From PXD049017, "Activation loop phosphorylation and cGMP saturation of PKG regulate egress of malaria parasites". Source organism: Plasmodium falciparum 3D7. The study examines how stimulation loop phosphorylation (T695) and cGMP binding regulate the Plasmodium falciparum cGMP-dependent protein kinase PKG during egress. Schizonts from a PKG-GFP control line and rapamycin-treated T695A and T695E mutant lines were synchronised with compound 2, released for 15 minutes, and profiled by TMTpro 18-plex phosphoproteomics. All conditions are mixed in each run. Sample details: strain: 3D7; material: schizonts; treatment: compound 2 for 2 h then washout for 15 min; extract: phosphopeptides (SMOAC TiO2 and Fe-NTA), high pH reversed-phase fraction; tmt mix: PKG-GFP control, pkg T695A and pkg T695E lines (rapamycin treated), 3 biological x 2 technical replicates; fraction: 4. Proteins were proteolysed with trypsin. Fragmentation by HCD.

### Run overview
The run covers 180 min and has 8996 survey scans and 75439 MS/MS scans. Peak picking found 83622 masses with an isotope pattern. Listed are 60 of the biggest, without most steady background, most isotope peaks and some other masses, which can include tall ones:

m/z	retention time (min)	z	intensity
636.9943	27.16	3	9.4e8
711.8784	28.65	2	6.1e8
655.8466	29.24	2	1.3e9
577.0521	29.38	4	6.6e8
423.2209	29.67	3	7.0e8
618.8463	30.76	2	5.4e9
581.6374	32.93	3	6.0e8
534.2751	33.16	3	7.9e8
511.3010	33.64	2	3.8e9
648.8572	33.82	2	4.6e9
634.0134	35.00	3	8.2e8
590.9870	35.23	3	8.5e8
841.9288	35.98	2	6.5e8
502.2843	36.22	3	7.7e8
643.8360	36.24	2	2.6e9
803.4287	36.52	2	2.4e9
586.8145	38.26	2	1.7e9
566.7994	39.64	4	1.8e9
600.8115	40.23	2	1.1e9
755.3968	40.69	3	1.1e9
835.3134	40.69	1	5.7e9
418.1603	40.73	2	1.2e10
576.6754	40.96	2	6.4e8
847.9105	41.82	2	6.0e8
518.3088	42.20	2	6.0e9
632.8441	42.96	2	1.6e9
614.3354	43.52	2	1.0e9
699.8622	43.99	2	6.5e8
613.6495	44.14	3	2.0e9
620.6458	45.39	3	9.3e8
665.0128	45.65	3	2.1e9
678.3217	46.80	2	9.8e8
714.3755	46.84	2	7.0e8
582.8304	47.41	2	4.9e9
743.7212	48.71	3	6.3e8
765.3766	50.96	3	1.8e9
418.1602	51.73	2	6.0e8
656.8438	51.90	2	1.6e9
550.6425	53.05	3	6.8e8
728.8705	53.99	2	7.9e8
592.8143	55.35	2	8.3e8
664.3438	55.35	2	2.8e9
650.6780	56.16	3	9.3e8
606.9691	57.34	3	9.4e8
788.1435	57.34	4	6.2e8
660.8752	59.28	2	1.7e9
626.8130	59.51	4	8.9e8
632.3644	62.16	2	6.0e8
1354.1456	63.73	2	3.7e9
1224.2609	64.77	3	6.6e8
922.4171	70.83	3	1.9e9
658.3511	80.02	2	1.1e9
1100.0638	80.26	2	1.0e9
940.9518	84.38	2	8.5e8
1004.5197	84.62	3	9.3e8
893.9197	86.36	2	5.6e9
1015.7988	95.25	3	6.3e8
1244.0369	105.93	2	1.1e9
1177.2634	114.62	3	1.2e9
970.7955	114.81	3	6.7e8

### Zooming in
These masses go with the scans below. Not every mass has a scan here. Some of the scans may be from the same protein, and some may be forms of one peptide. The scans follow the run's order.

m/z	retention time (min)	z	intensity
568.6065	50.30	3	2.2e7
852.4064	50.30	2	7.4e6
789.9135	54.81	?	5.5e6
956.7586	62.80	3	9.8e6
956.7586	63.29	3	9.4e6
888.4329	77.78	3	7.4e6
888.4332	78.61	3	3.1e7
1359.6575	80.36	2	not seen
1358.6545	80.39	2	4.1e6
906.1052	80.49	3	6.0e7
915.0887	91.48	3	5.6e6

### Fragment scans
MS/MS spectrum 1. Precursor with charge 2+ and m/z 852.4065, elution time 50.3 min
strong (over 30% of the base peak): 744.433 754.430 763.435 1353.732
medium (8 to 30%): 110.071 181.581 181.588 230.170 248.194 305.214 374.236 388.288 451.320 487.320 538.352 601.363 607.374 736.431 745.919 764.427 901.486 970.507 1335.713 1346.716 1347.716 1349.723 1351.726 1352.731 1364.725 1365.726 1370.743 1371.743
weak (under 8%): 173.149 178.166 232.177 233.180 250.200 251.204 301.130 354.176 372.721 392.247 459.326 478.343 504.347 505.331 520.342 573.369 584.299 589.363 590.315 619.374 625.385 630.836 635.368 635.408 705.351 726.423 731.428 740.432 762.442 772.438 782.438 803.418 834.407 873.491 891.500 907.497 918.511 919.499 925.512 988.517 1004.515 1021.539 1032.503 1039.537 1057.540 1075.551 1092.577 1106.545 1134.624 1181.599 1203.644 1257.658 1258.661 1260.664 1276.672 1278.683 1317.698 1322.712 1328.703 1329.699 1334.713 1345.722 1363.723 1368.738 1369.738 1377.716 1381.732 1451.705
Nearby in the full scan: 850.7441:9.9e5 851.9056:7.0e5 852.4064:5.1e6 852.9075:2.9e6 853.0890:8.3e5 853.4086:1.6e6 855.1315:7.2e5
Rank 1: [+304.2071]-S[+79.9663]LNYHS[+79.9663]SK[+304.2071] (confidence 0.85); [+304.2071]-S[+79.9663]LNYHSS[+79.9663]K[+304.2071] (confidence 0.15)
From: Basal complex protein BCP1 (PF3D7_1436200, Q8ILA2)
Fragment assignments for the leading candidate: 110.07 H immonium | 305.21 cleaved tag | 372.72 y4-H3PO4^2 | 451.32 y1 | 487.32 b2-H3PO4 | 520.34 y2-H2O | 538.35 y2 | 601.36 b3-H3PO4 | 607.37 y3-H3PO4 | 705.35 y3 | 744.43 y4-H3PO4 | 764.43 b4-H3PO4 | 803.42 p-H3PO4^2 | 901.49 b5-H3PO4 | 907.50 y5-H3PO4 | 1021.54 y6-H3PO4 | 1134.62 y7-H3PO4

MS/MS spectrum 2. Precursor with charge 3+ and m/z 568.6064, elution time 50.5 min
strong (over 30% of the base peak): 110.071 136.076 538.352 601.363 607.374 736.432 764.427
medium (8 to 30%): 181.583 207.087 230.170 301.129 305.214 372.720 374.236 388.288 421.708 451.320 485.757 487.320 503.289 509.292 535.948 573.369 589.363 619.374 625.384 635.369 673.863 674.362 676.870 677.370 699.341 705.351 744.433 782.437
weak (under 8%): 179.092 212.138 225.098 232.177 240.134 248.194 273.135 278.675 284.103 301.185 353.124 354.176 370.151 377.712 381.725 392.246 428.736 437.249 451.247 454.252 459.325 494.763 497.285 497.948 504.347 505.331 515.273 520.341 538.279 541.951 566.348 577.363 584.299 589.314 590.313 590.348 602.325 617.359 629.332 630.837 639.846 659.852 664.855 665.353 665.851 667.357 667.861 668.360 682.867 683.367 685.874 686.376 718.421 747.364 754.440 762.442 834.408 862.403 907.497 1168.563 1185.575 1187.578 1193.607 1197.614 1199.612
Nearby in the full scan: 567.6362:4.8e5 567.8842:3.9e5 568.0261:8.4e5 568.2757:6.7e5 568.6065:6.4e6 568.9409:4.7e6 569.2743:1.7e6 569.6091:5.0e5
The same neutral mass as scan 1, in a different charge state and at about the same time. Recurring here: that scan's y1, y2 and y3.
Rank 1: [+304.2071]-S[+79.9663]LNYHS[+79.9663]SK[+304.2071] (confidence 0.98)
From: Basal complex protein BCP1 (PF3D7_1436200, Q8ILA2)
Fragment assignments: 110.07 H immonium | 136.08 Y immonium | 273.14 internal YH-CO | 301.13 internal YH | 305.21 cleaved tag | 372.72 y4-H3PO4^2 | 421.71 y4^2 | 451.25 b5-H3PO4^2 | 451.32 y1 | 454.25 y5-H3PO4^2 | 487.32 b2-H3PO4 | 520.34 y2-H2O | 535.95 p-H3PO4^3 | 538.35 y2 | 601.36 b3-H3PO4 | 607.37 y3-H3PO4 | 699.34 b3 | 705.35 y3 | 744.43 y4-H3PO4 | 764.43 b4-H3PO4 | 834.41 a4 | 862.40 b4 | 907.50 y5-H3PO4

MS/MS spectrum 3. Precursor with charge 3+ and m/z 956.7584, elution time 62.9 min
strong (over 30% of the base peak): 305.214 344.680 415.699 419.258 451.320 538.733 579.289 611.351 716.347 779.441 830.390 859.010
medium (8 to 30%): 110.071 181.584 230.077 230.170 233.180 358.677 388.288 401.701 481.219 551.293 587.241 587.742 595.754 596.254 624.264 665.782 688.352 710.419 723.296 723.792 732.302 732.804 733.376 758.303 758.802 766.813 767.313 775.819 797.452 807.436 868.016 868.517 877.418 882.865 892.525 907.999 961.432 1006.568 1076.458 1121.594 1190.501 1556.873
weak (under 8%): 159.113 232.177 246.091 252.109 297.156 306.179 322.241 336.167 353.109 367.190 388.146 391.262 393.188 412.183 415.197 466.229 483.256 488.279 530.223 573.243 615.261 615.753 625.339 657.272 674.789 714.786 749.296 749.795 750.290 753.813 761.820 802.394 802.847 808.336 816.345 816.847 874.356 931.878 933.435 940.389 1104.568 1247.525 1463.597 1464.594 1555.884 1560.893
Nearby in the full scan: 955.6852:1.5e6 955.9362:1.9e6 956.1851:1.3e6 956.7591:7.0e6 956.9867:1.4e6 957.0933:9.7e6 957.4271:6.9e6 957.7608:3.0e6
Rank 1: [+304.2071]-NC[+57.0215]HNMDNGTDSVDNLS[+79.9663]VC[+57.0215]K[+304.2071] (confidence 0.99)
From: Basal complex protein BCP1 (PF3D7_1436200, Q8ILA2)
Fragment assignments: 110.07 H immonium | 230.08 internal DN | 246.09 internal NM | 252.11 internal HN | 305.21 cleaved tag | 306.18 y2^2 | 358.68 b3^2 | 388.15 internal DNGT | 391.26 a1 | 415.70 b4^2 | 419.26 b1 | 451.32 y1 | 481.22 b5^2 | 530.22 b6-NH3^2 | 538.73 b6^2 | 551.29 a2 | 579.29 b2 | 587.24 b7-NH3^2 | 587.74 b7-NH3^2 iso1 | 595.75 b7^2 | 596.25 b7^2 iso1 | 611.35 y2 | 615.26 b8-H2O^2 | 615.75 b8-NH3^2 | 624.26 b8^2 | 665.78 b9-H2O^2 | 674.79 b9^2 | 688.35 a3 | 710.42 y3 | 716.35 b3 | 723.30 b10-H2O^2 | 723.79 b10-NH3^2 | 732.30 b10^2 | 732.80 b10^2 iso1 | 766.81 b11-H2O^2 | 775.82 b11^2 | 779.44 y4-H3PO4 | 802.39 a4 | 816.35 b12-H2O^2 | 816.85 b12-NH3^2 | 830.39 b4 | 874.36 b13-NH3^2 | 877.42 y4 | 882.87 b13^2 | 892.53 y5-H3PO4 | 933.44 a5 | 961.43 b5 | 1006.57 y6-H3PO4 | 1076.46 b6 | 1121.59 y7-H3PO4 | 1190.50 b7 | 1247.53 b8 | 1463.60 b10 | 1464.59 b10 iso1

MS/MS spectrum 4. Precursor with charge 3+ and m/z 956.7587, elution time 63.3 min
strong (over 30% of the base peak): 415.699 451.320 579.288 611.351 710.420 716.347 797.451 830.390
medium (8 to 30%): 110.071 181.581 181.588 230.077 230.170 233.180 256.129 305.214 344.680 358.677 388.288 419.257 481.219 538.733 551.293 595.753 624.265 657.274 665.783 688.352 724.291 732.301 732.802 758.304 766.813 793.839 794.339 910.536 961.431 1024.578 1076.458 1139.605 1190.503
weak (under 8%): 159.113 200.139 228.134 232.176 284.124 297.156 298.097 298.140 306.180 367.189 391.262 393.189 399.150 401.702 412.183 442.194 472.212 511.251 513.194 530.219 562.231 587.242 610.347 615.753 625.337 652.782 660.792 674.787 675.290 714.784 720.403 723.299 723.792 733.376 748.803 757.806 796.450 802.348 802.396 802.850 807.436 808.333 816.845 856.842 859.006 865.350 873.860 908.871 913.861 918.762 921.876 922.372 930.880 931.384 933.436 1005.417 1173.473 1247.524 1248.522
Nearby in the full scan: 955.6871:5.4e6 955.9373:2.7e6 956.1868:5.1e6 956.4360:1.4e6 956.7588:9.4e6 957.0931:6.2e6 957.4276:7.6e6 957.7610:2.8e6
The same precursor as scan 3 and at about the same time. A modification may sit on another residue here, which would move the fragments between the two sites. Recurring here: that scan's b8, b8^2, b9^2, b10^2, y1, y2, y2^2 and y3.
Rank 1: [+304.2071]-NC[+57.0215]HNMDNGTDS[+79.9663]VDNLSVC[+57.0215]K[+304.2071] (confidence 0.55); [+304.2071]-NC[+57.0215]HNMDNGT[+79.9663]DSVDNLSVC[+57.0215]K[+304.2071] (confidence 0.45)
From: Basal complex protein BCP1 (PF3D7_1436200, Q8ILA2)
Fragment assignments for the leading candidate: 110.07 H immonium | 200.14 internal NL-CO | 228.13 internal NL | 230.08 internal DN | 298.10 internal C[+57.0215]H | 305.21 cleaved tag | 306.18 y2^2 | 358.68 b3^2 | 391.26 a1 | 415.70 b4^2 | 419.26 b1 | 451.32 y1 | 472.21 b5-H2O^2 | 481.22 b5^2 | 530.22 b6-NH3^2 | 538.73 b6^2 | 551.29 a2 | 579.29 b2 | 587.24 b7-NH3^2 | 595.75 b7^2 | 611.35 y2 | 615.75 b8-NH3^2 | 624.27 b8^2 | 665.78 b9-H2O^2 | 674.79 b9^2 | 675.29 b9^2 iso1 | 688.35 a3 | 710.42 y3 | 716.35 b3 | 723.30 b10-H2O^2 | 723.79 b10-NH3^2 | 724.29 b10-NH3^2 iso1 | 732.30 b10^2 | 732.80 b10^2 iso1 | 766.81 b11-H3PO4^2 | 797.45 y4 | 802.40 a4 | 830.39 b4 | 873.86 b13-H3PO4^2 | 910.54 y5 | 930.88 b14-H3PO4^2 | 931.38 b14-H3PO4^2 iso1 | 933.44 a5 | 961.43 b5 | 1024.58 y6 | 1076.46 b6 | 1139.61 y7 | 1173.47 b7-NH3 | 1190.50 b7 | 1247.52 b8

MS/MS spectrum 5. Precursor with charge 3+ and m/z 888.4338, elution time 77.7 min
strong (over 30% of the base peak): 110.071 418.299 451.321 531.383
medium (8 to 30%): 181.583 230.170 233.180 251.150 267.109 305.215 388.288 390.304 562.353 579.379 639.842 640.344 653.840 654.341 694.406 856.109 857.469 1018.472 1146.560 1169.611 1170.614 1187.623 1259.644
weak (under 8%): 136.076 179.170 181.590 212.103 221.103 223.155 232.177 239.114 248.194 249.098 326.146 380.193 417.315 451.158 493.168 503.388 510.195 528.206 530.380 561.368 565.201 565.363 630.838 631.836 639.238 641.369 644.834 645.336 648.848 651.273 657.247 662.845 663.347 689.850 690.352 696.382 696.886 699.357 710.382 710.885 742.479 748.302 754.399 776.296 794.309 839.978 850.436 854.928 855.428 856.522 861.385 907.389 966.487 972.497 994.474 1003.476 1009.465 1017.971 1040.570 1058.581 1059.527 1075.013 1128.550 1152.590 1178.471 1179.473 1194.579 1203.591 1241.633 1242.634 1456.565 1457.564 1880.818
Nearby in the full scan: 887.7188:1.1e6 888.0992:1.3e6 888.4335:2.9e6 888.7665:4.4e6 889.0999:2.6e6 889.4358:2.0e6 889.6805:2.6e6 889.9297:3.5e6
Rank 1: [+304.2071]-IIPNNS[+79.9663]DEHLSSDYDQK[+304.2071] (confidence 0.60); [+304.2071]-IIPNNSDEHLS[+79.9663]SDYDQK[+304.2071] (confidence 0.35)
From: Basal complex protein BCP1 (PF3D7_1436200, Q8ILA2)
Fragment assignments for the leading candidate: 110.07 H immonium | 136.08 Y immonium | 212.10 internal PN | 223.16 internal HL-CO | 239.11 internal EH-CO | 249.10 internal EH-H2O | 251.15 internal HL | 267.11 internal EH | 305.22 cleaved tag | 326.15 internal PNN | 380.19 internal EHL | 390.30 a1 | 418.30 b1 | 451.32 y1 | 503.39 a2 | 531.38 b2 | 561.37 y2-H2O | 562.35 y2-NH3 | 579.38 y2 | 653.84 b9-H3PO4^2 | 654.34 b9-H3PO4^2 iso1 | 689.85 y9-H2O^2 | 690.35 y9-H2O^2 iso1 | 694.41 y3 | 710.38 b10-H3PO4^2 | 710.89 b10-H3PO4^2 iso1 | 742.48 b4 | 854.93 b13-H3PO4^2 | 856.52 b5 | 857.47 y4 | 972.50 y5 | 1017.97 y15-H3PO4^2 | 1040.57 b7-H3PO4 | 1059.53 y6 | 1128.55 y7-H2O | 1146.56 y7 | 1169.61 b8-H3PO4 | 1170.61 b8-H3PO4 iso1 | 1241.63 y8-H2O | 1242.63 y8-H2O iso1 | 1259.64 y8

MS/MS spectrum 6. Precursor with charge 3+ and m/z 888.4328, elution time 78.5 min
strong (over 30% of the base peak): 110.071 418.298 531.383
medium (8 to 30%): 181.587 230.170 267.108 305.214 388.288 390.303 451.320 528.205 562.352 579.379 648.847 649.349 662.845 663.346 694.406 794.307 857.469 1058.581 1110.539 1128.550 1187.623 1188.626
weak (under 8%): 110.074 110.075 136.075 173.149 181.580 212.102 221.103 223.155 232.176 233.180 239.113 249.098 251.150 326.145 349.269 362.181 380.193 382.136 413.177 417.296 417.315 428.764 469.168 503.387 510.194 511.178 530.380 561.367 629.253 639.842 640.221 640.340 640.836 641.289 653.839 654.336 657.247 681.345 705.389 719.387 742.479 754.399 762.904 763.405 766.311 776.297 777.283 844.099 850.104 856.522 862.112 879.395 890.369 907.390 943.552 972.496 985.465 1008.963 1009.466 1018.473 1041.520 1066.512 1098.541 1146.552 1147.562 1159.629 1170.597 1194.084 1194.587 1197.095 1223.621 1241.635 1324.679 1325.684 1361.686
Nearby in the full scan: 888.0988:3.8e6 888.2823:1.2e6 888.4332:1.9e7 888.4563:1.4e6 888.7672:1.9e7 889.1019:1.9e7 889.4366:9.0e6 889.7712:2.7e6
Rank 1: [+304.2071]-IIPNNSDEHLSS[+79.9663]DYDQK[+304.2071] (confidence 0.95)
From: Basal complex protein BCP1 (PF3D7_1436200, Q8ILA2)
Fragment assignments: 110.07 H immonium | 136.08 Y immonium | 212.10 internal PN | 223.16 internal HL-CO | 239.11 internal EH-CO | 249.10 internal EH-H2O | 251.15 internal HL | 267.11 internal EH | 305.21 cleaved tag | 326.15 internal PNN | 362.18 internal EHL-H2O | 380.19 internal EHL | 382.14 internal DEH | 390.30 a1 | 413.18 internal PNNS | 418.30 b1 | 451.32 y1 | 469.17 internal SDEH | 503.39 a2 | 528.21 internal PNNSD | 531.38 b2 | 561.37 y2-H2O | 562.35 y2-NH3 | 579.38 y2 | 653.84 b9-H2O^2 | 654.34 b9-NH3^2 | 657.25 internal PNNSDE | 662.85 b9^2 | 663.35 b9^2 iso1 | 694.41 y3 | 719.39 b10^2 | 742.48 b4 | 762.90 b11^2 | 763.41 b11^2 iso1 | 856.52 b5 | 857.47 y4 | 943.55 b6 | 972.50 y5 | 1041.52 y6-H3PO4 | 1058.58 b7 | 1128.55 y7-H3PO4 | 1159.63 a8 | 1170.60 b8-NH3 | 1187.62 b8 | 1188.63 b8 iso1 | 1241.64 y8-H3PO4 | 1324.68 b9 | 1325.68 b9 iso1

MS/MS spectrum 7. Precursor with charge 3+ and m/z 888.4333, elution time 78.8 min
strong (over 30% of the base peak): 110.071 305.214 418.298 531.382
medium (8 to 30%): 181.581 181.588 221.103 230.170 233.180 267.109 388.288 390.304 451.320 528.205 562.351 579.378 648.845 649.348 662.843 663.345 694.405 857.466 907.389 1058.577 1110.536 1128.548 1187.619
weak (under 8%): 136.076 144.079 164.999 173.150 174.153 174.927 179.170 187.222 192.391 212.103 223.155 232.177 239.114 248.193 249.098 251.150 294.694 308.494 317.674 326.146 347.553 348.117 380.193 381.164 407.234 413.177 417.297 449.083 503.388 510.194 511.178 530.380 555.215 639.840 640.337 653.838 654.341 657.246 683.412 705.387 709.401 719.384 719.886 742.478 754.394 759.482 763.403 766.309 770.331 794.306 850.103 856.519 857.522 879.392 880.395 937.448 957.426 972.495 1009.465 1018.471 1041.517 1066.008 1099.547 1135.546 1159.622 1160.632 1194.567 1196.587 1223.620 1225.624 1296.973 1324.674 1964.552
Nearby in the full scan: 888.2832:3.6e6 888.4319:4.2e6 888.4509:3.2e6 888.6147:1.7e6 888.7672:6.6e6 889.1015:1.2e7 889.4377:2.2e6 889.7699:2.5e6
Same precursor as scan 6 and at about the same time. Shared peaks include that scan's b9, b9^2, b10^2, y1, y2, y3, y4 and y5.
Rank 1: [+304.2071]-IIPNNSDEHLSS[+79.9663]DYDQK[+304.2071] (confidence 0.80); [+304.2071]-IIPNNSDEHLS[+79.9663]SDYDQK[+304.2071] (confidence 0.15)
From: Basal complex protein BCP1 (PF3D7_1436200, Q8ILA2)
Fragment assignments for the leading candidate: 110.07 H immonium | 136.08 Y immonium | 212.10 internal PN | 223.16 internal HL-CO | 239.11 internal EH-CO | 249.10 internal EH-H2O | 251.15 internal HL | 267.11 internal EH | 305.21 cleaved tag | 326.15 internal PNN | 380.19 internal EHL | 390.30 a1 | 413.18 internal PNNS | 418.30 b1 | 451.32 y1 | 503.39 a2 | 528.21 internal PNNSD | 531.38 b2 | 562.35 y2-NH3 | 579.38 y2 | 653.84 b9-H2O^2 | 657.25 internal PNNSDE | 662.84 b9^2 | 694.41 y3 | 719.38 b10^2 | 742.48 b4 | 754.39 b11-NH3^2 | 856.52 b5 | 857.47 y4 | 857.52 b5 iso1 | 972.50 y5 | 1041.52 y6-H3PO4 | 1058.58 b7 | 1128.55 y7-H3PO4 | 1159.62 a8 | 1160.63 a8 iso1 | 1187.62 b8 | 1324.67 b9

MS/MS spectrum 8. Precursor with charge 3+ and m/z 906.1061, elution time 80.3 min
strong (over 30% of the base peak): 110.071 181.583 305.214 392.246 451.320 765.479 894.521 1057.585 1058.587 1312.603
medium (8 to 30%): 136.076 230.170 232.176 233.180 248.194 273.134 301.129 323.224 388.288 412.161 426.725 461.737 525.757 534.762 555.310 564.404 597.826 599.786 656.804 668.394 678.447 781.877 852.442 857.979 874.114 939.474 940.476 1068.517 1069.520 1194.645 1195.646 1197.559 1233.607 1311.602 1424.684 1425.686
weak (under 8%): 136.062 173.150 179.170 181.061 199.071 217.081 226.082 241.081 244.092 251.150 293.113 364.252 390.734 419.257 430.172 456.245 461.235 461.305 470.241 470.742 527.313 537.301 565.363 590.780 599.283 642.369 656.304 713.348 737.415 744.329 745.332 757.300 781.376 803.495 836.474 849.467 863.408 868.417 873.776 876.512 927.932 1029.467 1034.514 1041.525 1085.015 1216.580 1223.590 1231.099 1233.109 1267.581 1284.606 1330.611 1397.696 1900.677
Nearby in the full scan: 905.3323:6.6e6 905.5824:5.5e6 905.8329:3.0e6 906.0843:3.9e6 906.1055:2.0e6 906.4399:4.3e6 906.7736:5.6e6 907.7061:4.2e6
Rank 1: [+304.2071]-SYIS[+79.9663]DSEENIHYESNIK[+304.2071] (confidence 0.95)
From: Basal complex protein BCP1 (PF3D7_1436200, Q8ILA2)
Fragment assignments: 110.07 H immonium | 136.08 Y immonium | 199.07 internal SE-H2O | 217.08 internal SE | 226.08 internal EN-H2O | 244.09 internal EN | 251.15 internal IH | 273.13 internal HY-CO | 293.11 internal YE | 301.13 internal HY | 305.21 cleaved tag | 364.25 a1 | 392.25 b1 | 412.16 internal HYE-H2O | 430.17 internal HYE | 451.32 y1 | 527.31 a2 | 537.30 b2-H2O | 555.31 b2 | 564.40 y2 | 597.83 y7^2 | 668.39 b3 | 678.45 y3 | 737.42 b4-H3PO4 | 765.48 y4 | 781.38 b11-H3PO4^2 | 852.44 b5-H3PO4 | 876.51 y5-H2O | 894.52 y5 | 939.47 b6-H3PO4 | 940.48 b6-H3PO4 iso1 | 1057.59 y6 | 1058.59 y6 iso1 | 1068.52 b7-H3PO4 | 1069.52 b7-H3PO4 iso1 | 1194.65 y7 | 1195.65 y7 iso1 | 1197.56 b8-H3PO4 | 1311.60 b9-H3PO4 | 1424.68 b10-H3PO4 | 1425.69 b10-H3PO4 iso1

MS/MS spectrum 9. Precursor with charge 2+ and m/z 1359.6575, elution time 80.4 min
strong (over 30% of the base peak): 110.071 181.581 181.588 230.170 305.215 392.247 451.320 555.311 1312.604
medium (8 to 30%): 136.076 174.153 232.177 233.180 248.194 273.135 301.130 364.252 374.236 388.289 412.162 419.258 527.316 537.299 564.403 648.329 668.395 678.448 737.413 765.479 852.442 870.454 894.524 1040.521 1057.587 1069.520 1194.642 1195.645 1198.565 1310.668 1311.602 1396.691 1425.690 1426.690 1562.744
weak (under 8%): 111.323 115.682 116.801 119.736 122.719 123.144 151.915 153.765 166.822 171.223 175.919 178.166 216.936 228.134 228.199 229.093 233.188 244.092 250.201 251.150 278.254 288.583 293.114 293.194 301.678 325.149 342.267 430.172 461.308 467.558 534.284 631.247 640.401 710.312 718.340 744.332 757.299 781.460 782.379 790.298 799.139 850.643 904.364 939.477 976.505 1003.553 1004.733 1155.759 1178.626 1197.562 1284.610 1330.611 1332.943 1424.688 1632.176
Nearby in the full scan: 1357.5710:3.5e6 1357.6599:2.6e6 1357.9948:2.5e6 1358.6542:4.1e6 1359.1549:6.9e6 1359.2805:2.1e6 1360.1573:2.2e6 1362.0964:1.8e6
Rank 1: [+304.2071]-SYISDS[+79.9663]EENIHYESNIK[+304.2071] with an M+2 precursor (confidence 0.80); [+304.2071]-SYIS[+79.9663]DSEENIHYESNIK[+304.2071] with an M+2 precursor (confidence 0.20)
From: Basal complex protein BCP1 (PF3D7_1436200, Q8ILA2)
Fragment assignments for the leading candidate: 110.07 H immonium | 136.08 Y immonium | 305.22 cleaved tag | 364.25 a1 | 392.25 b1 | 412.16 internal HYE-H2O | 430.17 internal HYE | 451.32 y1 | 527.32 a2 | 537.30 b2-H2O | 555.31 b2 | 564.40 y2 | 640.40 a3 | 668.40 b3 | 678.45 y3 | 737.41 b4-H2O | 765.48 y4 | 852.44 b5-H2O | 870.45 b5 | 894.52 y5 | 939.48 b6-H3PO4 | 1057.59 y6 | 1194.64 y7 | 1195.65 y7 iso1 | 1197.56 b8-H3PO4 | 1198.57 b8-H3PO4 iso1 | 1311.60 b9-H3PO4 | 1312.60 b9-H3PO4 iso1 | 1424.69 b10-H3PO4 | 1425.69 b10-H3PO4 iso1 | 1426.69 b10-H3PO4 iso2

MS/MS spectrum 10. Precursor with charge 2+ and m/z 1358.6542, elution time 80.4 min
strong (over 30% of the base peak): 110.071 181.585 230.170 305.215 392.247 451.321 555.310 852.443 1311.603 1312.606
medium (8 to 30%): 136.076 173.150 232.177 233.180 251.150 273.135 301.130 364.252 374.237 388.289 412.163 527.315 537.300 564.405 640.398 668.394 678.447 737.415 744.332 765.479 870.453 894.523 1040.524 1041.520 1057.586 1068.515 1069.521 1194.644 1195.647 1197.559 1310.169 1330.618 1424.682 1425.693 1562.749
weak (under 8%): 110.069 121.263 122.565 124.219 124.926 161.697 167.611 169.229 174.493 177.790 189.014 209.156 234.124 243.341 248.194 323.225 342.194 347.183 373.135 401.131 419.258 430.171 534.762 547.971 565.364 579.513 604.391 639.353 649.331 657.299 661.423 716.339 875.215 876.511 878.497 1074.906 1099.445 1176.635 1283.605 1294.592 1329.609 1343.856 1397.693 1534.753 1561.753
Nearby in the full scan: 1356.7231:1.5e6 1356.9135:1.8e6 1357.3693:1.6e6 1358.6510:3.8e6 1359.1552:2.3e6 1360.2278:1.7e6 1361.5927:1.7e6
Same neutral mass as scan 8, in a different charge state and at about the same time. A modification may sit on another residue here, which would move the fragments between the two sites. The peaks in common include that scan's b3, y1, y2, y3, y4, y5, y6 and y7.
Rank 1: [+304.2071]-SYISDS[+79.9663]EENIHYESNIK[+304.2071] (confidence 0.70); [+304.2071]-SYIS[+79.9663]DSEENIHYESNIK[+304.2071] (confidence 0.25)
From: Basal complex protein BCP1 (PF3D7_1436200, Q8ILA2)
Fragment assignments for the leading candidate: 110.07 H immonium | 136.08 Y immonium | 251.15 internal IH | 273.14 internal HY-CO | 301.13 internal HY | 305.22 cleaved tag | 364.25 a1 | 373.14 internal EEN | 392.25 b1 | 412.16 internal HYE-H2O | 430.17 internal HYE | 451.32 y1 | 527.32 a2 | 537.30 b2-H2O | 555.31 b2 | 564.41 y2 | 640.40 a3 | 661.42 y3-NH3 | 668.39 b3 | 678.45 y3 | 737.42 b4-H2O | 765.48 y4 | 852.44 b5-H2O | 870.45 b5 | 876.51 y5-H2O | 894.52 y5 | 1057.59 y6 | 1068.52 b7-H3PO4 | 1176.64 y7-H2O | 1194.64 y7 | 1195.65 y7 iso1 | 1197.56 b8-H3PO4 | 1311.60 b9-H3PO4 | 1312.61 b9-H3PO4 iso1 | 1424.68 b10-H3PO4 | 1425.69 b10-H3PO4 iso1 | 1561.75 b11-H3PO4

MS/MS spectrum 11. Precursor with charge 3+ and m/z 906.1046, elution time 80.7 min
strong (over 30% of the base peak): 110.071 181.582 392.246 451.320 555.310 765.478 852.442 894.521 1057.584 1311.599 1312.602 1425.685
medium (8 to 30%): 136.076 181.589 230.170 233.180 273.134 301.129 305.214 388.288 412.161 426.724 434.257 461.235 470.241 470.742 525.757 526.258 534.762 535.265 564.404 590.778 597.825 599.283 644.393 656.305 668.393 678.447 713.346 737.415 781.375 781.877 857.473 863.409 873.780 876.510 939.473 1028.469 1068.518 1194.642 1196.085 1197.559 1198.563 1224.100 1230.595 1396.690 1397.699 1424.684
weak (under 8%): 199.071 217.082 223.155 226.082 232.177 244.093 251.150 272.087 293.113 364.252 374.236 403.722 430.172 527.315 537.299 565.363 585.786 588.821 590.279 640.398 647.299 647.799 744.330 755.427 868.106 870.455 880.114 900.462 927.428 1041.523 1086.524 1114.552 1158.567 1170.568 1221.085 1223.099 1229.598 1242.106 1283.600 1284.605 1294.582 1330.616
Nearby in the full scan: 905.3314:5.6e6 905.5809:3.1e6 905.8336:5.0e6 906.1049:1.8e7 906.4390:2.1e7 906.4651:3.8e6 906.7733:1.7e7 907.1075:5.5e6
Same precursor as scan 8 and at about the same time. A modification may sit on another residue here, which would move the fragments between the two sites. Recurring here: scan 8's y1, y2, y3, y4, y5, y6, y7 and y7^2.
Rank 1: [+304.2071]-SYISDS[+79.9663]EENIHYESNIK[+304.2071] (confidence 0.95); [+304.2071]-SYIS[+79.9663]DSEENIHYESNIK[+304.2071] (confidence 0.05)
From: Basal complex protein BCP1 (PF3D7_1436200, Q8ILA2)
Fragment assignments for the leading candidate: 110.07 H immonium | 136.08 Y immonium | 199.07 internal ES-H2O | 217.08 internal ES | 223.16 internal IH-CO | 226.08 internal EN-H2O | 244.09 internal EN | 251.15 internal IH | 273.13 internal HY-CO | 293.11 internal YE | 301.13 internal HY | 305.21 cleaved tag | 364.25 a1 | 374.24 y4-H2O^2 | 392.25 b1 | 412.16 internal HYE-H2O | 430.17 internal HYE | 451.32 y1 | 527.32 a2 | 537.30 b2-H2O | 555.31 b2 | 564.40 y2 | 588.82 y7-H2O^2 | 597.83 y7^2 | 640.40 a3 | 668.39 b3 | 678.45 y3 | 737.42 b4-H2O | 755.43 b4 | 765.48 y4 | 781.38 b11-H3PO4^2 | 781.88 b11-H3PO4^2 iso1 | 852.44 b5-H2O | 870.46 b5 | 876.51 y5-H2O | 894.52 y5 | 927.43 b13-H3PO4^2 | 939.47 b6-H3PO4 | 1057.58 y6 | 1068.52 b7-H3PO4 | 1194.64 y7 | 1197.56 b8-H3PO4 | 1198.56 b8-H3PO4 iso1 | 1311.60 b9-H3PO4 | 1312.60 b9-H3PO4 iso1 | 1424.68 b10-H3PO4 | 1425.69 b10-H3PO4 iso1

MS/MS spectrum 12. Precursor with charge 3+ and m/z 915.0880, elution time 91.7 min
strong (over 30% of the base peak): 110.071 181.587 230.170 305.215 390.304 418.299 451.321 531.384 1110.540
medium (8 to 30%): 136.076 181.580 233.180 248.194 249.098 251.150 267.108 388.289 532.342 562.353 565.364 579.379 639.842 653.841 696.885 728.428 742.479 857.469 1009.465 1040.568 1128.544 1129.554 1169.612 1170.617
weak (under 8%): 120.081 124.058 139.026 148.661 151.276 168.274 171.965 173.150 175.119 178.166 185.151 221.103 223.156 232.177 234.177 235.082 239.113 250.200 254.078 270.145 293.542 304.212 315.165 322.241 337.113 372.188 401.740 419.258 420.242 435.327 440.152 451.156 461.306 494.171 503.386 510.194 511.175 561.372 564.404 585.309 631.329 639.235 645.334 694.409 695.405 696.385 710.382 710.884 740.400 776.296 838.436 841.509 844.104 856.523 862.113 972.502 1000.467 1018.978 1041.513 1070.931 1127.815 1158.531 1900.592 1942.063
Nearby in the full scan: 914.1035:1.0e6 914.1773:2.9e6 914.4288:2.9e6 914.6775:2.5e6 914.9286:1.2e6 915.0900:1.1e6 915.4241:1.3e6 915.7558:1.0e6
Against scan 6, this peptide measures about 79.97 Da heavier. Recurring here: that scan's b2, b4, b5, y1, y2, y3, y4 and y5.
Rank 1: [+304.2071]-IIPNNS[+79.9663]DEHLSS[+79.9663]DYDQK[+304.2071] (confidence 0.75); [+304.2071]-IIPNNS[+79.9663]DEHLS[+79.9663]SDYDQK[+304.2071] (confidence 0.20)
From: Basal complex protein BCP1 (PF3D7_1436200, Q8ILA2)
Fragment assignments for the leading candidate: 110.07 H immonium | 136.08 Y immonium | 223.16 internal HL-CO | 239.11 internal EH-CO | 249.10 internal EH-H2O | 251.15 internal HL | 267.11 internal EH | 305.22 cleaved tag | 390.30 a1 | 418.30 b1 | 451.32 y1 | 503.39 a2 | 531.38 b2 | 561.37 y2-H2O | 562.35 y2-NH3 | 579.38 y2 | 653.84 b9-H3PO4^2 | 694.41 y3 | 710.38 b10-H3PO4^2 | 710.88 b10-H3PO4^2 iso1 | 742.48 b4 | 856.52 b5 | 857.47 y4 | 972.50 y5 | 1040.57 b7-H3PO4 | 1041.51 y6-H3PO4 | 1128.54 y7-H3PO4 | 1169.61 b8-H3PO4 | 1170.62 b8-H3PO4 iso1

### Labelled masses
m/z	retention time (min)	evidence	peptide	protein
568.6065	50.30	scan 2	[+304.2071]-S[+79.9663]LNYHS[+79.9663]SK[+304.2071]	Basal complex protein BCP1 (Q8ILA2)
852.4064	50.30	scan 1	[+304.2071]-S[+79.9663]LNYHS[+79.9663]SK[+304.2071] (site uncertain)	Basal complex protein BCP1 (Q8ILA2)
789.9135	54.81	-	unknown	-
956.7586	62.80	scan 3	[+304.2071]-NC[+57.0215]HNMDNGTDSVDNLS[+79.9663]VC[+57.0215]K[+304.2071]	Basal complex protein BCP1 (Q8ILA2)
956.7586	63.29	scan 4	[+304.2071]-NC[+57.0215]HNMDNGTDS[+79.9663]VDNLSVC[+57.0215]K[+304.2071] (site uncertain)	Basal complex protein BCP1 (Q8ILA2)
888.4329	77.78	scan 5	[+304.2071]-IIPNNS[+79.9663]DEHLSSDYDQK[+304.2071] (site uncertain)	Basal complex protein BCP1 (Q8ILA2)
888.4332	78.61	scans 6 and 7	[+304.2071]-IIPNNSDEHLSS[+79.9663]DYDQK[+304.2071]	Basal complex protein BCP1 (Q8ILA2)
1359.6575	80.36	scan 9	[+304.2071]-SYISDS[+79.9663]EENIHYESNIK[+304.2071] with an M+2 precursor (site uncertain)	Basal complex protein BCP1 (Q8ILA2)
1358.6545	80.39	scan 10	[+304.2071]-SYISDS[+79.9663]EENIHYESNIK[+304.2071] (site uncertain)	Basal complex protein BCP1 (Q8ILA2)
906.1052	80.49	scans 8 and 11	[+304.2071]-SYIS[+79.9663]DSEENIHYESNIK[+304.2071]	Basal complex protein BCP1 (Q8ILA2)
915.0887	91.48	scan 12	[+304.2071]-IIPNNS[+79.9663]DEHLSS[+79.9663]DYDQK[+304.2071] (site uncertain)	Basal complex protein BCP1 (Q8ILA2)

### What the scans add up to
- Scans 1, 2, 3, 4, 5, 6, 7, 8, 9, 10, 11 and 12: 4 peptides of Basal complex protein BCP1 (PF3D7_1436200, Q8ILA2). These scans cover residues 584-602 and 788-829 of its 2269 residues.